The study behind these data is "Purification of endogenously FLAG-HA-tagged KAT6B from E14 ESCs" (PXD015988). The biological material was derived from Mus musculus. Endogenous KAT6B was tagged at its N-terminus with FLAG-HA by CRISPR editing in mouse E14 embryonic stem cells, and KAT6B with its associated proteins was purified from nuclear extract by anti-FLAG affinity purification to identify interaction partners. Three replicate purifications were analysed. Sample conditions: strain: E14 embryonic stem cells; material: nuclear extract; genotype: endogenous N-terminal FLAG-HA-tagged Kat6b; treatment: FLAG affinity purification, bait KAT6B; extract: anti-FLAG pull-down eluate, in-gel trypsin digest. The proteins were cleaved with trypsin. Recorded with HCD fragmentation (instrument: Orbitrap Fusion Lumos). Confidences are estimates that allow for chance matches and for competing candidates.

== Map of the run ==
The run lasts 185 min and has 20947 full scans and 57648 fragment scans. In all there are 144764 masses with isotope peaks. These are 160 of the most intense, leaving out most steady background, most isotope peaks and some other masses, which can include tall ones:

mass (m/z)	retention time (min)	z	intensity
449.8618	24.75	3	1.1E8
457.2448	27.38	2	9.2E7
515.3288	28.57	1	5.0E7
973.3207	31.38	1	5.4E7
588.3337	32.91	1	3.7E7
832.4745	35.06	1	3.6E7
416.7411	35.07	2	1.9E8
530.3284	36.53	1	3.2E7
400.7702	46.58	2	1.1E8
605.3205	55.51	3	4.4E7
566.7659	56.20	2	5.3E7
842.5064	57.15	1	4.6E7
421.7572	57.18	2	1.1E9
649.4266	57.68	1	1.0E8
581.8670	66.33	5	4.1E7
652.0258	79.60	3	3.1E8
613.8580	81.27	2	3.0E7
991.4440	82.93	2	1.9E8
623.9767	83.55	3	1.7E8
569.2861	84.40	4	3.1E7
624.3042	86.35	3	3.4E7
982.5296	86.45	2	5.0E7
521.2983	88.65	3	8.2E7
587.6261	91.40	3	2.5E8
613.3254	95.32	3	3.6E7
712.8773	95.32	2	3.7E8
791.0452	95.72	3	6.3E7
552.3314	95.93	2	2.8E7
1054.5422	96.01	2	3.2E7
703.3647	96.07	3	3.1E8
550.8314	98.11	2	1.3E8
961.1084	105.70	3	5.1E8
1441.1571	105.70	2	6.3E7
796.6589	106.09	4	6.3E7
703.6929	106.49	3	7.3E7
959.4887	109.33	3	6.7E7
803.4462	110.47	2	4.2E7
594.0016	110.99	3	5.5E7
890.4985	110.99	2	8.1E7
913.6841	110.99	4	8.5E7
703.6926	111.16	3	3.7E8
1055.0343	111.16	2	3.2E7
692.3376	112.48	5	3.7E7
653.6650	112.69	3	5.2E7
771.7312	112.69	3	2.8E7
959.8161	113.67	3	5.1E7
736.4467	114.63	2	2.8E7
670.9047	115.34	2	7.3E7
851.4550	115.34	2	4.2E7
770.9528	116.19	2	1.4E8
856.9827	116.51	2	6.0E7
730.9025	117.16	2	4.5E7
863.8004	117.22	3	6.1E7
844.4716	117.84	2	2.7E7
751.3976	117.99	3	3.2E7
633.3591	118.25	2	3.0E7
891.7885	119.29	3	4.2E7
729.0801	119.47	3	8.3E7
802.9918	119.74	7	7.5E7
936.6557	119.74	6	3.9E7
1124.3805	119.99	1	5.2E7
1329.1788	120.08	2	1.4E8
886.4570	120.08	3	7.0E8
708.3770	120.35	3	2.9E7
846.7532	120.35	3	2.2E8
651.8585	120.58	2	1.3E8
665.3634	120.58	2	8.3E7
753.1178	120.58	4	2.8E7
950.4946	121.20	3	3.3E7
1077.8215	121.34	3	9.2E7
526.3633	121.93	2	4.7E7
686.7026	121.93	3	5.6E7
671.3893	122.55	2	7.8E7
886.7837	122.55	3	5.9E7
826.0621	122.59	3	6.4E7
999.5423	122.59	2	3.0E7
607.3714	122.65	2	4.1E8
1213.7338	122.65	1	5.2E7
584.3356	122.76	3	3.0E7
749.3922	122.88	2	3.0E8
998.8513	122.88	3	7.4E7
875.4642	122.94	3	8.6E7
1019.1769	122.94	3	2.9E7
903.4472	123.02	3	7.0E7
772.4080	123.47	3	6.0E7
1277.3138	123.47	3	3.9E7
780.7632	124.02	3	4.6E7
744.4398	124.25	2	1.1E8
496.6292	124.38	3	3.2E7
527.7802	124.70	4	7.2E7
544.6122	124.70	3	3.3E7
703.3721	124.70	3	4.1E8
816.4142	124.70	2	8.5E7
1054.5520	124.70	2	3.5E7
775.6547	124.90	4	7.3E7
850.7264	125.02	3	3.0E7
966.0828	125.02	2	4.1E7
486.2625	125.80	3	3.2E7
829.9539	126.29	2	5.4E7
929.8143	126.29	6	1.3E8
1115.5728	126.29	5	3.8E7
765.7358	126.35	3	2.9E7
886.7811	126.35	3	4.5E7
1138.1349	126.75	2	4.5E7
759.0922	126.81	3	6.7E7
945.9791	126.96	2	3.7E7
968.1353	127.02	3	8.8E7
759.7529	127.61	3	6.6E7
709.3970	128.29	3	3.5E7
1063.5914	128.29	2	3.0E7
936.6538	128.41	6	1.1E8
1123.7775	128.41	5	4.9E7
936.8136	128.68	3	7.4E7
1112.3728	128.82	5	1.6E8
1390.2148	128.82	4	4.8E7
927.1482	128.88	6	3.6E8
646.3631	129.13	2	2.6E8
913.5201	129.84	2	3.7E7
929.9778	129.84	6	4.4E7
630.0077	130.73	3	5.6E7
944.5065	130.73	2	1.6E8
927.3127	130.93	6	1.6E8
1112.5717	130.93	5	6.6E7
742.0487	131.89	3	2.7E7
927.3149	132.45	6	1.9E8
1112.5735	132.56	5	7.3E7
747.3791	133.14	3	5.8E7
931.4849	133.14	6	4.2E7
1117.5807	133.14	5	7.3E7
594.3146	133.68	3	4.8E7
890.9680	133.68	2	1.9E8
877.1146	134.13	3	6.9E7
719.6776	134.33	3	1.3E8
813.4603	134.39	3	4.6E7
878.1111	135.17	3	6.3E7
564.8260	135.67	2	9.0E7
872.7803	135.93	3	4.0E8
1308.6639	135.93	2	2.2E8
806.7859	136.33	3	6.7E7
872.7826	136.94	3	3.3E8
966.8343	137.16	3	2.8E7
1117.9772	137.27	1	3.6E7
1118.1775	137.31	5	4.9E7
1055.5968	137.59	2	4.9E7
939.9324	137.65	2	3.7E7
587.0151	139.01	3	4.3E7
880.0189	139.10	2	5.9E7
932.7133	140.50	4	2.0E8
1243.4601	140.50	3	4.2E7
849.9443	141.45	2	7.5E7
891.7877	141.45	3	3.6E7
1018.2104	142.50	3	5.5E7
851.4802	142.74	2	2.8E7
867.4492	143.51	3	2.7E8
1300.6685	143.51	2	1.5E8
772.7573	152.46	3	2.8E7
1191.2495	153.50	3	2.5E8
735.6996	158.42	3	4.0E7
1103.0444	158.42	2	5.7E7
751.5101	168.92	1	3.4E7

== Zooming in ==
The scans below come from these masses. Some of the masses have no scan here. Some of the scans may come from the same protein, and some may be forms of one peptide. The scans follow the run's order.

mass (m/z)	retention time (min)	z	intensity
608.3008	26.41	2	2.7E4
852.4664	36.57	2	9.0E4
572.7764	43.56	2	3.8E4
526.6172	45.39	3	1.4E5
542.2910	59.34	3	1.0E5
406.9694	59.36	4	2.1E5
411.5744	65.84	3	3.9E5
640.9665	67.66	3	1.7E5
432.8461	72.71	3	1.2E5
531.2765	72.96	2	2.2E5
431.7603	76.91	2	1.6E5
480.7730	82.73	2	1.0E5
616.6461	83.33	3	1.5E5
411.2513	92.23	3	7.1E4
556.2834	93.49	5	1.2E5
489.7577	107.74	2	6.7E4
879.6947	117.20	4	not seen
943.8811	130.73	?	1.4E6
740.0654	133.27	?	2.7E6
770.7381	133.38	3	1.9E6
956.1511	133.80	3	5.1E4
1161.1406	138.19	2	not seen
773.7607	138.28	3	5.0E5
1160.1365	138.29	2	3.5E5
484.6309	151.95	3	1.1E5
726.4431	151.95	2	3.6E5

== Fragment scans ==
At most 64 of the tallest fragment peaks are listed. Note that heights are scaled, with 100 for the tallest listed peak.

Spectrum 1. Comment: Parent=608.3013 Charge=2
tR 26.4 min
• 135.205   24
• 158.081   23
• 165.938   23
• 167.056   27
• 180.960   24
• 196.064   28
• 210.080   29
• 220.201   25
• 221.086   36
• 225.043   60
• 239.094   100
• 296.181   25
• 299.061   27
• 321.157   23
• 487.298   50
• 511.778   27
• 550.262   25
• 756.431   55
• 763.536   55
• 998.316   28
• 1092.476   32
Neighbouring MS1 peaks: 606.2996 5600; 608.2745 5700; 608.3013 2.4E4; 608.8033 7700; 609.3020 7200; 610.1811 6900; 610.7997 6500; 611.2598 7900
Identified fragments: {"y4+": 487.298, "y7+ +PAT": 756.431}
Proposed peptide: GSGEEPATPSRK
Est. probability: 0.60

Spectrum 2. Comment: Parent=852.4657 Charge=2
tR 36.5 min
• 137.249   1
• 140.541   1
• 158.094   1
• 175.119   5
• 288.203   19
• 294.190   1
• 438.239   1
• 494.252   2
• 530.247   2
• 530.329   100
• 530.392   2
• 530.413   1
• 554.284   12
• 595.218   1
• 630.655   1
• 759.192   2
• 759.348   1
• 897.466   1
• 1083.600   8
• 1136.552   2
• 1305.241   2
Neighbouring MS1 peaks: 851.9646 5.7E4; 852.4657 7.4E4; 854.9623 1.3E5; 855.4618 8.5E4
Identified fragments: no ion series assigned
Proposed peptide: no reliable match

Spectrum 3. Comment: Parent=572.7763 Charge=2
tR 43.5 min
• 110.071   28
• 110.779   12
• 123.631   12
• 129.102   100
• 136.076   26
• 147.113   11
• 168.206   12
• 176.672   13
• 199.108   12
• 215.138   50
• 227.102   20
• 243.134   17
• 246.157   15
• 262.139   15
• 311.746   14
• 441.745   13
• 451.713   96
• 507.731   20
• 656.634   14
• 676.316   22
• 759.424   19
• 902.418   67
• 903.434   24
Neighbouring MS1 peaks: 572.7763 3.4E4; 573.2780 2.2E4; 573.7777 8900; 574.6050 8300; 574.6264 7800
Identified fragments: {"y2+ +AR": 246.157, "y6+": 676.316, "y8+ +PE": 902.418, "y8++": 451.713, "b2+ +IE": 243.134, "a2+": 215.138, "int EP-CO": 199.108, "int EP": 227.102}
Proposed peptide: IEPEEATEAR
Est. probability: 0.90

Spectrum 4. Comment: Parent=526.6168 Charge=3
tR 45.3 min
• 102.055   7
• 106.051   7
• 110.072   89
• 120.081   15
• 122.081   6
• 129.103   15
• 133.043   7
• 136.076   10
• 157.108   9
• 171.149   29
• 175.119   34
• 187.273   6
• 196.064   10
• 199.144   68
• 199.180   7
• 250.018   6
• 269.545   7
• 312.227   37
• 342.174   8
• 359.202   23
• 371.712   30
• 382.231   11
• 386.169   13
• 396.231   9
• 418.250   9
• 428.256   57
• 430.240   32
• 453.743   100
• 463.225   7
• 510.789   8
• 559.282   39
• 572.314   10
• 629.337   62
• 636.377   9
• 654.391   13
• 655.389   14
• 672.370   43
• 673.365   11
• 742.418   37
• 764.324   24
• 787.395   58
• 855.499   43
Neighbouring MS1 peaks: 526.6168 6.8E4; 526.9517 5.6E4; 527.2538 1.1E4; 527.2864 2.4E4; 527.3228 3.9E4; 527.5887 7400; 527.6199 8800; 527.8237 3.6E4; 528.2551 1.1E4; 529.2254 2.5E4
Identified fragments: {"y1+ +R": 175.119, "y3+ +PS": 359.202, "y4+ +A": 430.240, "y5+ +E": 559.282, "y6+ +L": 672.370, "y7+ +D": 787.395, "b6+": 654.391, "b7++ +H": 396.231, "b8++ +D": 453.743, "y1-H2O+": 157.108, "y3-NH3+": 342.174, "b6-H2O+": 636.377, "immonium E": 102.055, "immonium H": 110.072}
Proposed peptide: RPVVTTHDLEAPSR
Est. probability: 0.99
Likely also present: VVLIGGKPDR (2+, m/z 527.32): b2+ 199.144, b3+ 312.227, y5+ 572.314, y6+ 629.337, y7+ 742.418, y8+ 855.499

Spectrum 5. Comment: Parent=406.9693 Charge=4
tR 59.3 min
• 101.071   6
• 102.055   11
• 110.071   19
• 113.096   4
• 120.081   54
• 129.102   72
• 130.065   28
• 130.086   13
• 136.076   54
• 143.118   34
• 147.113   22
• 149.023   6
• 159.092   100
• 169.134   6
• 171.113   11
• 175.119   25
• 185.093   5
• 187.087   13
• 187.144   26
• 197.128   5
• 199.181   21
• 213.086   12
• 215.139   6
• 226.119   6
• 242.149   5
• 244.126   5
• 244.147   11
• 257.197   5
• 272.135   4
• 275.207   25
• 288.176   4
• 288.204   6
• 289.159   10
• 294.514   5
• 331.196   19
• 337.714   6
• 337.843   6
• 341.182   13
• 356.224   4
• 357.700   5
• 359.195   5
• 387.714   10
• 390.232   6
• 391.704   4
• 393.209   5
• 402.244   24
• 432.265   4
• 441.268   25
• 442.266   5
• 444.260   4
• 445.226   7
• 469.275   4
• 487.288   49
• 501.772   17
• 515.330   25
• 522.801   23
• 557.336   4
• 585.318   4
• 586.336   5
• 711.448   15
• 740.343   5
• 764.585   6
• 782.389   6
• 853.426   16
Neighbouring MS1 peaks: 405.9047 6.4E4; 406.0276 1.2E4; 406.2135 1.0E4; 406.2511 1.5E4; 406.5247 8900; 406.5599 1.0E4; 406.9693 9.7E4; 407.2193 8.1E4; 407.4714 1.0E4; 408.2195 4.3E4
Identified fragments: {"y1+ +K": 147.113, "y2+ +K": 275.207, "y3+ +D": 390.232, "y4+ +P": 487.288, "y4++": 244.147, "b2+ +LQ": 242.149, "b7+": 782.389, "b7++": 391.704, "b8+ +A": 853.426, "y1-H2O+": 129.102, "y1-NH3+": 130.086, "y2-H2O+": 257.197, "y4-H2O+": 469.275, "int PDK": 341.182, "immonium Q": 101.071, "immonium H": 110.071, "immonium F": 120.081, "immonium W": 159.092}
Proposed peptide: LQFHAGQAWVPDKK
Est. probability: 0.99

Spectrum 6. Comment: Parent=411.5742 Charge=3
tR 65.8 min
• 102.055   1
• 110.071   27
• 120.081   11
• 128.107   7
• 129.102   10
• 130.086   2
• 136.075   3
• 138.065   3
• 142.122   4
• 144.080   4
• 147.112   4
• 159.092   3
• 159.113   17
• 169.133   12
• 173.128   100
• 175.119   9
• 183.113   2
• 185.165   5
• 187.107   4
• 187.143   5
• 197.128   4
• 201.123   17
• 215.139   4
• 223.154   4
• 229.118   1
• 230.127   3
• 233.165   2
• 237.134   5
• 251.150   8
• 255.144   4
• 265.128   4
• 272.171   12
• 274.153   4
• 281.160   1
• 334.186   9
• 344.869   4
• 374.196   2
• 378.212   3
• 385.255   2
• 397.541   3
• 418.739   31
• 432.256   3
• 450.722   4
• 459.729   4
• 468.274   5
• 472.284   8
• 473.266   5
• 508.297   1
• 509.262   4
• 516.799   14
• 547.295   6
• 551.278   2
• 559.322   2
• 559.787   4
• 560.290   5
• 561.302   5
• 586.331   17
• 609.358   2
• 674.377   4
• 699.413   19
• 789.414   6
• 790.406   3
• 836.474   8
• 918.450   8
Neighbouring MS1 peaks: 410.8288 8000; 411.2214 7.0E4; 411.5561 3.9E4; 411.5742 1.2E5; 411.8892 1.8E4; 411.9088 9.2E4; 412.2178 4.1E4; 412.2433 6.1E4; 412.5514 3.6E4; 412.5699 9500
Identified fragments: {"y1+ +R": 175.119, "y2+ +P": 272.171, "y3+ +L": 385.255, "y4+ +S": 472.284, "y5+ +N": 586.331, "y6+ +L": 699.413, "y7+ +H": 836.474, "y7++": 418.739, "y8++ +V": 468.274, "y9++ +P": 516.799, "y9+++": 344.869, "b2+ +SI": 201.123, "y2-NH3+": 255.144, "b2-H2O+": 183.113, "a2+": 173.128, "int PV-CO": 169.133, "int PV": 197.128, "int HL-CO": 223.154, "int VH": 237.134, "int HL": 251.150, "int PVH": 334.186, "immonium H": 110.071}
Proposed peptide: SIPVHLNSLPR
Est. probability: 0.99

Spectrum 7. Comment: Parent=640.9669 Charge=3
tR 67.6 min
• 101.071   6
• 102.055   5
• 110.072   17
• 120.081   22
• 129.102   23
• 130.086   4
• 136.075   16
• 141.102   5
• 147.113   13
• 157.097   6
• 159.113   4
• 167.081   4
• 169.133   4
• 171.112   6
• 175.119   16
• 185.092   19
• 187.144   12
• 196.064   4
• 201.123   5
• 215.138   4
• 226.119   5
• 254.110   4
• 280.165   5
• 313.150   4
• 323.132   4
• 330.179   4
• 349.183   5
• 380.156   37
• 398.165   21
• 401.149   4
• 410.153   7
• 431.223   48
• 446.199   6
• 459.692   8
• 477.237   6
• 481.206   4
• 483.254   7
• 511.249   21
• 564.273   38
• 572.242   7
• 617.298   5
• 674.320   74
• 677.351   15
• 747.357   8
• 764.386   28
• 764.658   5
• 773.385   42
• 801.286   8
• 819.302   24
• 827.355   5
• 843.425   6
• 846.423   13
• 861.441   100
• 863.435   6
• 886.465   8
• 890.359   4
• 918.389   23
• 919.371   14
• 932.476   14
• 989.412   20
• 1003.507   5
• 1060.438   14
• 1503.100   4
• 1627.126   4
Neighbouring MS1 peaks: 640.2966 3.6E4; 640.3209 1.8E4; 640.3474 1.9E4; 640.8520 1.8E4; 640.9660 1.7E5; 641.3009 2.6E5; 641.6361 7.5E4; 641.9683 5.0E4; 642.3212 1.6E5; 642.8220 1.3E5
Identified fragments: {"y1+ +R": 175.119, "y3+ +SS": 349.183, "y4+ +Q": 477.237, "y5+ +S": 564.273, "y6+ +I": 677.351, "y7+ +S": 764.386, "y8+ +P": 861.441, "y8++": 431.223, "y9+ +A": 932.476, "y10+ +A": 1003.507, "b5+": 572.242, "b7+ +SC[+57.0215]": 819.302, "b7++": 410.153, "b8+ +V": 918.389, "b8++": 459.692, "b9+ +A": 989.412, "b10+ +A": 1060.438, "y6-H2O++": 330.179, "y7-NH3+": 747.357, "y8-H2O+": 843.425, "b7-H2O+": 801.286, "b7-H2O++": 401.149, "int PS-CO": 157.097, "int PS-H2O": 167.081, "int VA": 171.112, "int PS": 185.092, "int SI": 201.123, "immonium Q": 101.071, "immonium H": 110.072, "immonium F": 120.081}
Proposed peptide: DAFHTSC[+57.0215]VAAPSISQSSR
Est. probability: 0.99

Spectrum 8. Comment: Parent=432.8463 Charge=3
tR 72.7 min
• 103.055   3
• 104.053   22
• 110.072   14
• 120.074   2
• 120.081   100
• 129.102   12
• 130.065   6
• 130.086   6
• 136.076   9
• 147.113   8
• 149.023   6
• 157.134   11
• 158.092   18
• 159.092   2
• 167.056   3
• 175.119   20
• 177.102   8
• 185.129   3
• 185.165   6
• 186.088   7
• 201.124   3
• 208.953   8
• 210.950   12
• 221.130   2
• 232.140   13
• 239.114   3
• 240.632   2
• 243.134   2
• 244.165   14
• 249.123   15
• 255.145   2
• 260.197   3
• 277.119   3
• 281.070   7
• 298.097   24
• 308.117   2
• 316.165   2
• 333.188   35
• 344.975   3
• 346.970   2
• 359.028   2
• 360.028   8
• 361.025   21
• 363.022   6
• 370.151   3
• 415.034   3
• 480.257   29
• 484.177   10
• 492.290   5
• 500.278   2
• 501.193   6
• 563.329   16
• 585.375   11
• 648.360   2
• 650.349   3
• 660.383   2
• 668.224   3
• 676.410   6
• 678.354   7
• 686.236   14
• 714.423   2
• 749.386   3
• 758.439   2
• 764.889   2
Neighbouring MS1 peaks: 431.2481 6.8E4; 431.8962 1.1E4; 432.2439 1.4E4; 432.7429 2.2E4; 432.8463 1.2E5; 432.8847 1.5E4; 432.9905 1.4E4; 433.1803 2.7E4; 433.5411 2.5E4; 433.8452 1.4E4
Identified fragments: {"y1+ +R": 175.119, "y2+ +G": 232.140, "y3+ +T": 333.188, "y4+ +F": 480.257, "y4++": 240.632, "b2+ +C[+57.0215]H": 298.097, "b3+ +W": 484.177, "b5+ +SD": 686.236, "y1-NH3+": 158.092, "y3-NH3+": 316.165, "b5-H2O+": 668.224, "int FT-CO": 221.130, "int FT": 249.123, "immonium M": 104.053, "immonium H": 110.072, "immonium F": 120.081, "immonium W": 159.092}
Proposed peptide: C[+57.0215]HWSDMFTGR
Est. probability: 0.99

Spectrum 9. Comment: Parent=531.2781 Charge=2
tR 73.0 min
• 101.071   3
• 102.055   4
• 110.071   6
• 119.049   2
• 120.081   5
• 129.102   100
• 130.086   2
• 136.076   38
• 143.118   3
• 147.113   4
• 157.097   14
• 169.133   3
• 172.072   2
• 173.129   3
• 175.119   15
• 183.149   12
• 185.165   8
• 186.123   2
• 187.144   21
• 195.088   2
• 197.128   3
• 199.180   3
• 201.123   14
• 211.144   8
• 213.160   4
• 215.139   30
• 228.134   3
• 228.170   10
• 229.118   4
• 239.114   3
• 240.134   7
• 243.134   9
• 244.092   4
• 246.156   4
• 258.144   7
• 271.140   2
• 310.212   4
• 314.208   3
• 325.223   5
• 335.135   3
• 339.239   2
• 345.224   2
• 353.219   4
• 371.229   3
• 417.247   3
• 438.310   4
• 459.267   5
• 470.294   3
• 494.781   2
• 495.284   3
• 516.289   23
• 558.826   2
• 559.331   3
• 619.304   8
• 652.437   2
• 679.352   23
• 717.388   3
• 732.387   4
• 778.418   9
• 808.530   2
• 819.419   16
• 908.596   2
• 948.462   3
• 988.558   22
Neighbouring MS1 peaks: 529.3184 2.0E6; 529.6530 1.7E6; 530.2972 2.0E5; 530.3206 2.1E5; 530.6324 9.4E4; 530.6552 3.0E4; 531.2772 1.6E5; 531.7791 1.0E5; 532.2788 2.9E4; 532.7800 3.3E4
Identified fragments: {"y1+ +R": 175.119, "y3+ +LE": 417.247, "y5+ +SD": 619.304, "y6+ +L": 732.387, "y7+ +S": 819.419, "y8+ +E": 948.462, "b2+ +LE": 243.134, "a2+": 215.139, "immonium E": 102.055}
Proposed peptide: LESLSDLER
Est. probability: 0.99

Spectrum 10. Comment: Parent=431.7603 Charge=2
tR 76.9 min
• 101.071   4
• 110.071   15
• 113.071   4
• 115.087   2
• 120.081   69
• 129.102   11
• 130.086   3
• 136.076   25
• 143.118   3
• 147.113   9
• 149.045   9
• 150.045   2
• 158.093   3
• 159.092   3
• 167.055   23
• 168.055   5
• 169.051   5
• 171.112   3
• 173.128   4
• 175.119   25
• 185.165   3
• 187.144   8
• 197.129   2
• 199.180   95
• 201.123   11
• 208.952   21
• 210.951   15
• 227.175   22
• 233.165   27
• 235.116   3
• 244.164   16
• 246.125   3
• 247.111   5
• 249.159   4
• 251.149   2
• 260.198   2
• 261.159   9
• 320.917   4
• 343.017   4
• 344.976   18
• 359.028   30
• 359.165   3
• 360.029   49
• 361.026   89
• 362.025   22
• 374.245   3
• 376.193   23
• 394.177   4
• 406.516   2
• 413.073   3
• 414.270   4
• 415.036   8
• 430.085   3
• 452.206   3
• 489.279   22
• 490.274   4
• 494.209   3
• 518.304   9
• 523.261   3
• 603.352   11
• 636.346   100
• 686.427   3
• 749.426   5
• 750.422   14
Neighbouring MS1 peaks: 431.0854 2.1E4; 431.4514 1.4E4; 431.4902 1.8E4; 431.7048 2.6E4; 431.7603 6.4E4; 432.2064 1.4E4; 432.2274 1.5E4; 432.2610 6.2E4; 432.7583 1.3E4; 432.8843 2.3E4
Identified fragments: {"y1+ +R": 175.119, "y3+ +SN": 376.193, "y4+ +L": 489.279, "y5+ +F": 636.346, "y6+ +I": 749.426, "b2+ +LI": 227.175, "b3+ +F": 374.245, "y1-NH3+": 158.093, "y3-NH3+": 359.165, "a2+": 199.180, "int LS-CO": 173.128, "int LS": 201.123, "int IF-CO": 233.165, "int IF": 261.159, "immonium F": 120.081}
Proposed peptide: LIFLSNR
Est. probability: 0.95

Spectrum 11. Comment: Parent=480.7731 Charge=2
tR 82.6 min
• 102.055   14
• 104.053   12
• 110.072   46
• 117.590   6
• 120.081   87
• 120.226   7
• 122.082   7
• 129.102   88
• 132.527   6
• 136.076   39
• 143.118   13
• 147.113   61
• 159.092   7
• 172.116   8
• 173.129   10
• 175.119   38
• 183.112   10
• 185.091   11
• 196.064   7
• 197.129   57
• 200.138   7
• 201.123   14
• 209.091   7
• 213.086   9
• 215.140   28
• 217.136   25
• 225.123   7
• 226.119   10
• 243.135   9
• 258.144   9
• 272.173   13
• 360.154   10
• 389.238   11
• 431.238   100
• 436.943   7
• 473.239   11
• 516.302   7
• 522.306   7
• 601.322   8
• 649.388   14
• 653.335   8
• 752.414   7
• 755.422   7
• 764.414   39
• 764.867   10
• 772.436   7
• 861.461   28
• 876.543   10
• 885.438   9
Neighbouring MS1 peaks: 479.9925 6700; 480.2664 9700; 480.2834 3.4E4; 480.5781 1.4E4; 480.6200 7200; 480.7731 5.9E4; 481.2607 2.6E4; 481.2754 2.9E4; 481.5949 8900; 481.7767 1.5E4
Identified fragments: {"y1+ +K": 147.113, "y3+ +LE": 389.238, "y5+ +FI": 649.388, "y6+ +D": 764.414, "y7+ +P": 861.461, "y7++": 431.238, "b2+ +VP": 197.129, "y1-H2O+": 129.102, "y2-H2O+": 258.144, "int PD-CO": 185.091, "int PD": 213.086, "int LE-CO": 215.140, "int LE-H2O": 225.123, "int LE": 243.135, "int PDF": 360.154, "int PDFI": 473.239, "immonium E": 102.055, "immonium F": 120.081}
Proposed peptide: VPDFILEK
Est. probability: 0.98

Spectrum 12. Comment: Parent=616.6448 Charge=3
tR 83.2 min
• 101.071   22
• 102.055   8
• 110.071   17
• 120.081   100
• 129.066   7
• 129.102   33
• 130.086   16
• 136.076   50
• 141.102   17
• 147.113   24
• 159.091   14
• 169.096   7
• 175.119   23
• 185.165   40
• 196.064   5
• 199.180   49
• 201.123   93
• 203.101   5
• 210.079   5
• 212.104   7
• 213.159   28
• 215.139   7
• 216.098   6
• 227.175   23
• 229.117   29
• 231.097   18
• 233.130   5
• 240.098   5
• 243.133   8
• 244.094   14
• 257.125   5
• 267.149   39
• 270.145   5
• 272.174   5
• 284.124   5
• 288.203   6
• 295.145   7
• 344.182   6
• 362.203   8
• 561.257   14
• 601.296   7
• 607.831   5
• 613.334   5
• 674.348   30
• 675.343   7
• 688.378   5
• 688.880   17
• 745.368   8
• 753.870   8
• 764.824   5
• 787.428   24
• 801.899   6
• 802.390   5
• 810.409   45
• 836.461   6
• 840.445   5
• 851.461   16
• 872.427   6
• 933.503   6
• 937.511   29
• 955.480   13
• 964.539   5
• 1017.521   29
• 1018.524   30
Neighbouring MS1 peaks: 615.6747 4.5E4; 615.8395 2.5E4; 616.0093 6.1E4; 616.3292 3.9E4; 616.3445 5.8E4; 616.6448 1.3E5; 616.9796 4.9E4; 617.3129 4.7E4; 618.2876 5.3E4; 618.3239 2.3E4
Identified fragments: {"y1+ +K": 147.113, "y3+ +SQ": 362.203, "y12++": 753.870, "y13++ +L": 810.409, "b2+ +DL": 229.117, "b7+": 840.445, "b8+ +D": 955.480, "y1-H2O+": 129.102, "y1-NH3+": 130.086, "y5-NH3+": 601.296, "y12-NH3++": 745.368, "y13-NH3++": 801.899, "a2+": 201.123, "immonium Q": 101.071, "immonium E": 102.055, "immonium F": 120.081}
Proposed peptide: DLLNRVEDFQQQSQK
Est. probability: 0.90

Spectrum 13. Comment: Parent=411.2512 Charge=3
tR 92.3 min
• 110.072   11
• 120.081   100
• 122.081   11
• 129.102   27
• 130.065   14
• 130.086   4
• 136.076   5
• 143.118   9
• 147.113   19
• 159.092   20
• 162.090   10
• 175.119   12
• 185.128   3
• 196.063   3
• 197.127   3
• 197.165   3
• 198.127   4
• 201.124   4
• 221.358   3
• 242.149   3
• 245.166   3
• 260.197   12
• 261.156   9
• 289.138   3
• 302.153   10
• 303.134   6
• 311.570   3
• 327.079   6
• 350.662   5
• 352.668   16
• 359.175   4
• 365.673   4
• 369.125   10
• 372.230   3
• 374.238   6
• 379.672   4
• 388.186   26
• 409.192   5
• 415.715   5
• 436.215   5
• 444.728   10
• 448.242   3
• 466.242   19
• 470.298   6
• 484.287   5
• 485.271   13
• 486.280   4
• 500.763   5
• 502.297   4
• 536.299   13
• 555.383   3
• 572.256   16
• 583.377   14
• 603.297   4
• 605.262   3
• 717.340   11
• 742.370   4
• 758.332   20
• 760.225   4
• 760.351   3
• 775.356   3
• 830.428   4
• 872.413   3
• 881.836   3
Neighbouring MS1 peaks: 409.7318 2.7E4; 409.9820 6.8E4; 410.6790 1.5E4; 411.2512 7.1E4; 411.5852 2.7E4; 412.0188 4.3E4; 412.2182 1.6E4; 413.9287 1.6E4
Identified fragments: {"y1+ +K": 147.113, "y2+ +N": 261.156, "y3+ +L": 374.238, "y4+ +Q": 502.297, "b4+": 470.298, "b5+ +L": 583.377, "y1-H2O+": 129.102, "y1-NH3+": 130.086, "y4-H2O+": 484.287, "y4-NH3+": 485.271, "a5+": 555.383, "immonium F": 120.081}
Proposed peptide: KILDLFQLNK
Est. probability: 0.99

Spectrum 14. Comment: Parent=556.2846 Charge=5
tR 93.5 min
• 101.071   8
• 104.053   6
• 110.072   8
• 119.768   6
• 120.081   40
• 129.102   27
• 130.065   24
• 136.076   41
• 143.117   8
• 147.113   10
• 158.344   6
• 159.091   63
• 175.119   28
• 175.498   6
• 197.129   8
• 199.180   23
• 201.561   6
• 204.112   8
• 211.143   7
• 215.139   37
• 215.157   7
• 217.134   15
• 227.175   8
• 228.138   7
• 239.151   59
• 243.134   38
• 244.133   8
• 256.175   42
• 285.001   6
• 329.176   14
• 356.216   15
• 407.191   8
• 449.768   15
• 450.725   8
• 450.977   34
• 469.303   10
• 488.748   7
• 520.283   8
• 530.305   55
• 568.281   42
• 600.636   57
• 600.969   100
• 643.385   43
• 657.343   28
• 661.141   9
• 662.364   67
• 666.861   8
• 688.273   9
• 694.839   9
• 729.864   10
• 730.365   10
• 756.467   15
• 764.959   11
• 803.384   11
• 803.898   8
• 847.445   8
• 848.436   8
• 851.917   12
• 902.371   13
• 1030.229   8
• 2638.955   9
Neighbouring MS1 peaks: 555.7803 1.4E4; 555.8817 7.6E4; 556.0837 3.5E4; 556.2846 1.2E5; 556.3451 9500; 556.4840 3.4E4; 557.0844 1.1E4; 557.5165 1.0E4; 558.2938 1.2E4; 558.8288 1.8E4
Identified fragments: {"y1+ +R": 175.119, "y4+ +FTP": 520.283, "y5+ +H": 657.343, "y5++": 329.176, "y7++ +KL": 449.768, "y12++": 729.864, "y13++ +F": 803.384, "y14++ +P": 851.917, "y14+++": 568.281, "y15+++ +P": 600.636, "b2+ +VR": 256.175, "b6+": 662.364, "b7+ +W": 848.436, "b8++ +Q": 488.748, "b2-NH3+": 239.151, "b2-NH3++": 120.081, "b4-NH3++": 217.134, "b5-NH3+": 530.305, "int PPPD": 407.191, "int PPFAC[+57.0215]D": 688.273, "immonium Q": 101.071, "immonium H": 110.072, "immonium W": 159.091, "y15+++ M+1": 600.969, "y12++ M+1": 730.365}
Proposed peptide: VRPPPDWQPPFAC[+57.0215]DVDKLHFTPR with an M+2 precursor
Est. probability: 0.99

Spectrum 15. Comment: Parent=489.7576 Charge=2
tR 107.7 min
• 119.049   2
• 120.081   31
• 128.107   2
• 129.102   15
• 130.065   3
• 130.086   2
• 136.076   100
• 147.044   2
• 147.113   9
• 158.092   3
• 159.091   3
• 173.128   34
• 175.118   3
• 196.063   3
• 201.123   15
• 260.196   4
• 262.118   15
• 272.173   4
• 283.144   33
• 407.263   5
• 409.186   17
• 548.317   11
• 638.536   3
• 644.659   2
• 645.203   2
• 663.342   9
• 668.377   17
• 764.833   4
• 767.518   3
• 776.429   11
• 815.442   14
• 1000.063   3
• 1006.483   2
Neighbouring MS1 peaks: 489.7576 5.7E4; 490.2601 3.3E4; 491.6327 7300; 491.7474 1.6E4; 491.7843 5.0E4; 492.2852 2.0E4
Identified fragments: {"y1+ +K": 147.113, "y2+ +L": 260.196, "y3+ +F": 407.263, "y5+ +FN": 668.377, "y6+ +F": 815.442, "y1-H2O+": 129.102, "y1-NH3+": 130.086, "a2+": 283.144, "int FN": 262.118, "int FFN": 409.186, "immonium F": 120.081, "immonium Y": 136.076}
Proposed peptide: YFFNFLK
Est. probability: 0.99

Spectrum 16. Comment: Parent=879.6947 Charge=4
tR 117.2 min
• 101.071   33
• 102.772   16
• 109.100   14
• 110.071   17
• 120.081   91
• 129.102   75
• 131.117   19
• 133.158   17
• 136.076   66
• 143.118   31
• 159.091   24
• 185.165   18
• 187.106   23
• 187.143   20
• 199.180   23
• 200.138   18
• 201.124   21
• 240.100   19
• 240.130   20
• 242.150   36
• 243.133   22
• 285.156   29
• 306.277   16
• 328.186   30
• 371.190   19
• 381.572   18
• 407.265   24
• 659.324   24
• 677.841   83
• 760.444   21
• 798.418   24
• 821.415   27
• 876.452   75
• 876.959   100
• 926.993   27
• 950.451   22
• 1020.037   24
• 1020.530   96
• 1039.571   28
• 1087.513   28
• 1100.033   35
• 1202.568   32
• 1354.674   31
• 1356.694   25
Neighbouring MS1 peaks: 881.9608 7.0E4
Identified fragments: {"y9+": 821.415, "y10+ +E": 950.451, "y11+ +H": 1087.513, "y14+ +PGL": 1354.674, "y14++": 677.841, "y16++ +QL": 798.418, "y18++ +GV": 876.452, "y21++ +STV": 1020.037, "y22++ +C[+57.0215]": 1100.033, "b5+": 659.324, "int IEQ": 371.190, "immonium Q": 101.071, "immonium H": 110.071, "immonium F": 120.081, "immonium W": 159.091, "y18++ M+1": 876.959, "y21++ M+1": 1020.530}
Proposed peptide: KSEQWATIEQLC[+57.0215]STVGVQLPGLHEFGAVGGSAR with an M+3 precursor
Est. probability: 0.65
Other candidates: KSEQ[+0.9840]WATIEQLC[+57.0215]STVGVQLPGLHEFGAVGGSAR with an M+2 precursor, 0.15; KSEQWATIEQ[+0.9840]LC[+57.0215]STVGVQLPGLHEFGAVGGSAR with an M+2 precursor, 0.10
The extra dalton could be deamidation or an isotope peak.

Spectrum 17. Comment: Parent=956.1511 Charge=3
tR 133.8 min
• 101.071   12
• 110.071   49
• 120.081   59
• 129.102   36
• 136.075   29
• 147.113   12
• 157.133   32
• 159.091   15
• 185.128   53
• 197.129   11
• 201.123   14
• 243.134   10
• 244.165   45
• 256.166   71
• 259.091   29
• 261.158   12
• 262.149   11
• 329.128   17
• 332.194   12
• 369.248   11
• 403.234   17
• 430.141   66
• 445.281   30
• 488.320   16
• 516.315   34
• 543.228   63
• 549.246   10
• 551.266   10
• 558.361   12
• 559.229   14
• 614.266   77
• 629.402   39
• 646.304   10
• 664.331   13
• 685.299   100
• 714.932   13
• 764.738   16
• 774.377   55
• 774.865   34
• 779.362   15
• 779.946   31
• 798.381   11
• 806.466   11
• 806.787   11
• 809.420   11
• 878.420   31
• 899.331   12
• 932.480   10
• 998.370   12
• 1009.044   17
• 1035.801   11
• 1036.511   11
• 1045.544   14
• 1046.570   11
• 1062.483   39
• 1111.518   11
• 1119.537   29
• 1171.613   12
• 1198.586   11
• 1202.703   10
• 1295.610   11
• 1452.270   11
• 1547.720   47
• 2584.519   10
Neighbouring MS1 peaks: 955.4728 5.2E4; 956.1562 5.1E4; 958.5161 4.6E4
Identified fragments: {"y1+ +K": 147.113, "y2+ +P": 244.165, "y13+": 1547.720, "y13++": 774.377, "y18++": 1062.483, "b2+ +AI": 185.128, "b3+ +A": 256.166, "b4+ +L": 369.248, "b5+ +F": 516.315, "b6+ +L": 629.402, "y1-H2O+": 129.102, "y9-H2O++": 551.266, "a2+": 157.133, "a5+": 488.320, "int PAC[+57.0215]": 329.128, "int ALF": 332.194, "int IALF": 445.281, "immonium H": 110.071, "immonium F": 120.081}
Proposed peptide: AIALFLLPAC[+57.0215]TFPPPHLEDNMLC[+57.0215]PK with an M+1 precursor
Est. probability: 0.90

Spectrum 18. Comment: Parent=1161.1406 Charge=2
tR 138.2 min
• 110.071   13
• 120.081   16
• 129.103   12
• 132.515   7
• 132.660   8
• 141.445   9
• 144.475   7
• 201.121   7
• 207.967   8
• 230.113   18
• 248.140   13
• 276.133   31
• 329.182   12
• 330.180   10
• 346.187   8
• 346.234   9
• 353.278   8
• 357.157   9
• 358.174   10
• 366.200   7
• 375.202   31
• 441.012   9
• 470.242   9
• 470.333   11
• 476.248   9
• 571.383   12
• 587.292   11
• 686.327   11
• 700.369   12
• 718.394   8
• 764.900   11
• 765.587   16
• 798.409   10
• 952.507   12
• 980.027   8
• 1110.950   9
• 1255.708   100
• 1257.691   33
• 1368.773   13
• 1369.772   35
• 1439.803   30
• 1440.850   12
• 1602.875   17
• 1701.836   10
Identified fragments: {"y4+": 470.333, "y5+ +T": 571.383, "y11+": 1255.708, "y12+ +L": 1368.773, "y13+ +A": 1439.803, "y14+ +Y": 1602.875, "b2+ +QF": 276.133, "b3+ +V": 375.202, "b4+ +T": 476.248, "y1-H2O+": 129.103, "b3-NH3+": 358.174, "b5-NH3+": 587.292, "b6-NH3+": 700.369, "a2+": 248.140, "int VT": 201.121, "int TQ": 230.113, "int VTQ": 329.182, "int PC[+57.0215]V": 357.157, "int LPC[+57.0215]V": 470.242, "immonium F": 120.081, "y12+ M+1": 1369.772}
Proposed peptide: QFVTQLYALPC[+57.0215]VLSQTPLLK with an M+2 precursor
Est. probability: 0.90

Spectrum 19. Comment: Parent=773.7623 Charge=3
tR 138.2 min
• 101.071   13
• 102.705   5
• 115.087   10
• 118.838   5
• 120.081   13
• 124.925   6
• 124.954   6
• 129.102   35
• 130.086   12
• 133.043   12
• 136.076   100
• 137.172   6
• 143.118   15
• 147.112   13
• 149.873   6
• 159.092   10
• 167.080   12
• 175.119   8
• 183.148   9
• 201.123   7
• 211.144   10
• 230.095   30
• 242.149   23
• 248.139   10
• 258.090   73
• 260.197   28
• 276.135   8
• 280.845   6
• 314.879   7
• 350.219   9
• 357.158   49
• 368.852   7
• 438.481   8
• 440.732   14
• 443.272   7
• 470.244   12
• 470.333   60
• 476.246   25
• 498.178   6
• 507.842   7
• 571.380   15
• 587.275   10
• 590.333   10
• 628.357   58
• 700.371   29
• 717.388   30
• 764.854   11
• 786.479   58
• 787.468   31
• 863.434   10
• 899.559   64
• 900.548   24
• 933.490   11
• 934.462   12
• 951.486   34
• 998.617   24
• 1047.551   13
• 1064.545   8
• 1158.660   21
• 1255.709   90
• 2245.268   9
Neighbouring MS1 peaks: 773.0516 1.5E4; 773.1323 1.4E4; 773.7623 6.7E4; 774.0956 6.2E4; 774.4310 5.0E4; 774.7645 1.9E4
Identified fragments: {"y1+ +K": 147.112, "y2+ +L": 260.197, "y4+ +PL": 470.333, "y5+ +T": 571.380, "y6++ +Q": 350.219, "y7+ +S": 786.479, "y8+ +L": 899.559, "y9+ +V": 998.617, "y10+ +C[+57.0215]": 1158.660, "y11+ +P": 1255.709, "y11++": 628.357, "b2+ +QF": 276.135, "b4+ +VT": 476.246, "b6+ +QL": 717.388, "b8+ +YA": 951.486, "y1-H2O+": 129.102, "y1-NH3+": 130.086, "b5-NH3+": 587.275, "b6-NH3+": 700.371, "b7-NH3+": 863.434, "b8-H2O+": 933.490, "b8-NH3+": 934.462, "b9-NH3+": 1047.551, "a1+": 101.071, "a2+": 248.139, "int LP-CO": 183.148, "int VT": 201.123, "int LP": 211.144, "int PC[+57.0215]-CO": 230.095, "int QL": 242.149, "int PC[+57.0215]": 258.090, "int PC[+57.0215]V": 357.158, "int LPC[+57.0215]V": 470.244, "immonium F": 120.081, "immonium C(cam)": 133.043, "immonium Y": 136.076}
Proposed peptide: QFVTQLYALPC[+57.0215]VLSQTPLLK
Est. probability: 0.99

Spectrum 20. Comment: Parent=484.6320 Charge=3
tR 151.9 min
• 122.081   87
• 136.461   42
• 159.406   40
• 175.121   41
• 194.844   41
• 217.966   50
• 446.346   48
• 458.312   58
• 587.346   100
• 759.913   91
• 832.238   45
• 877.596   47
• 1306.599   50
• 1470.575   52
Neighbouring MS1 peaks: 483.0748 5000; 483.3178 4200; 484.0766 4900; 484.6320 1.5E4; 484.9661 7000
Identified fragments: {"y1+ +R": 175.121, "y4+ +LVA": 458.312, "y5+ +E": 587.346}
Proposed peptide: VPVLETLIELVAR
Est. probability: 0.90

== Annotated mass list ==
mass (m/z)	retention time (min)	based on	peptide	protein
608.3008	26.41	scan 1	GSGEEPATPSRK (uncertain)	Rangap1, if the peptide is right
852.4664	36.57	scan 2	unknown	-
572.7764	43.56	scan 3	IEPEEATEAR	Kdm5b
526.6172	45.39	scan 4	RPVVTTHDLEAPSR	Map1s
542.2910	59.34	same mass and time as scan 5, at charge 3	LQFHAGQAWVPDKK	Dppa4
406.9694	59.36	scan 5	LQFHAGQAWVPDKK	Dppa4
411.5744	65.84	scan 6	SIPVHLNSLPR	Kdm5b
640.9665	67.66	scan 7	DAFHTSC[+57.0215]VAAPSISQSSR	Kdm5b
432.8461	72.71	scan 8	C[+57.0215]HWSDMFTGR	Rangap1
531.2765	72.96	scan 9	LESLSDLER	Kdm5b
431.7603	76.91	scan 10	LIFLSNR	Mettl13
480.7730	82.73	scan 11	VPDFILEK	Arhgap11a
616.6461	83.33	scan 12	DLLNRVEDFQQQSQK	Kdm5b
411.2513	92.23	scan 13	KILDLFQLNK	Kdm5b
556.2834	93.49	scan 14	VRPPPDWQPPFAC[+57.0215]DVDKLHFTPR with an M+2 precursor	Kdm5b
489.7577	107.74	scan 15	YFFNFLK	Arhgap11a
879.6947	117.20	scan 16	KSEQWATIEQLC[+57.0215]STVGVQLPGLHEFGAVGGSAR with an M+3 precursor (uncertain)	Nploc4
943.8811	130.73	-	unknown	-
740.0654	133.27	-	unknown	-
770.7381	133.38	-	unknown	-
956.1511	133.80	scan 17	AIALFLLPAC[+57.0215]TFPPPHLEDNMLC[+57.0215]PK with an M+1 precursor	Dppa4
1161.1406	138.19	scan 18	QFVTQLYALPC[+57.0215]VLSQTPLLK with an M+2 precursor	Kdm5b
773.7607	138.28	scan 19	QFVTQLYALPC[+57.0215]VLSQTPLLK	Kdm5b
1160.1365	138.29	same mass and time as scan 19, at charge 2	QFVTQLYALPC[+57.0215]VLSQTPLLK	Kdm5b
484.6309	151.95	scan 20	VPVLETLIELVAR	Kdm5b
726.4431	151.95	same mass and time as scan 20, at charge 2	VPVLETLIELVAR	Kdm5b

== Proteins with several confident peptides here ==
- Scans 3, 6, 7, 9, 12, 13, 14, 18, 19 and 20: 9 peptides of Lysine-specific demethylase 5B (Kdm5b, Q80Y84). These scans cover residues 64-86, 126-135, 243-252, 844-878, 1033-1045, 1048-1058, 1122-1130 and 1197-1214 of its 1544 residues.
- Scans 5 and 17: 2 peptides of Developmental pluripotency-associated protein 4 (Dppa4, Q8CCG4). These scans cover residues 242-255 and 258-282 of its 296 residues.
- Scans 11 and 15: 2 peptides of Rho GTPase-activating protein 11A (Arhgap11a, Q80Y19). These scans cover residues 173-179 and 241-248 of its 987 residues.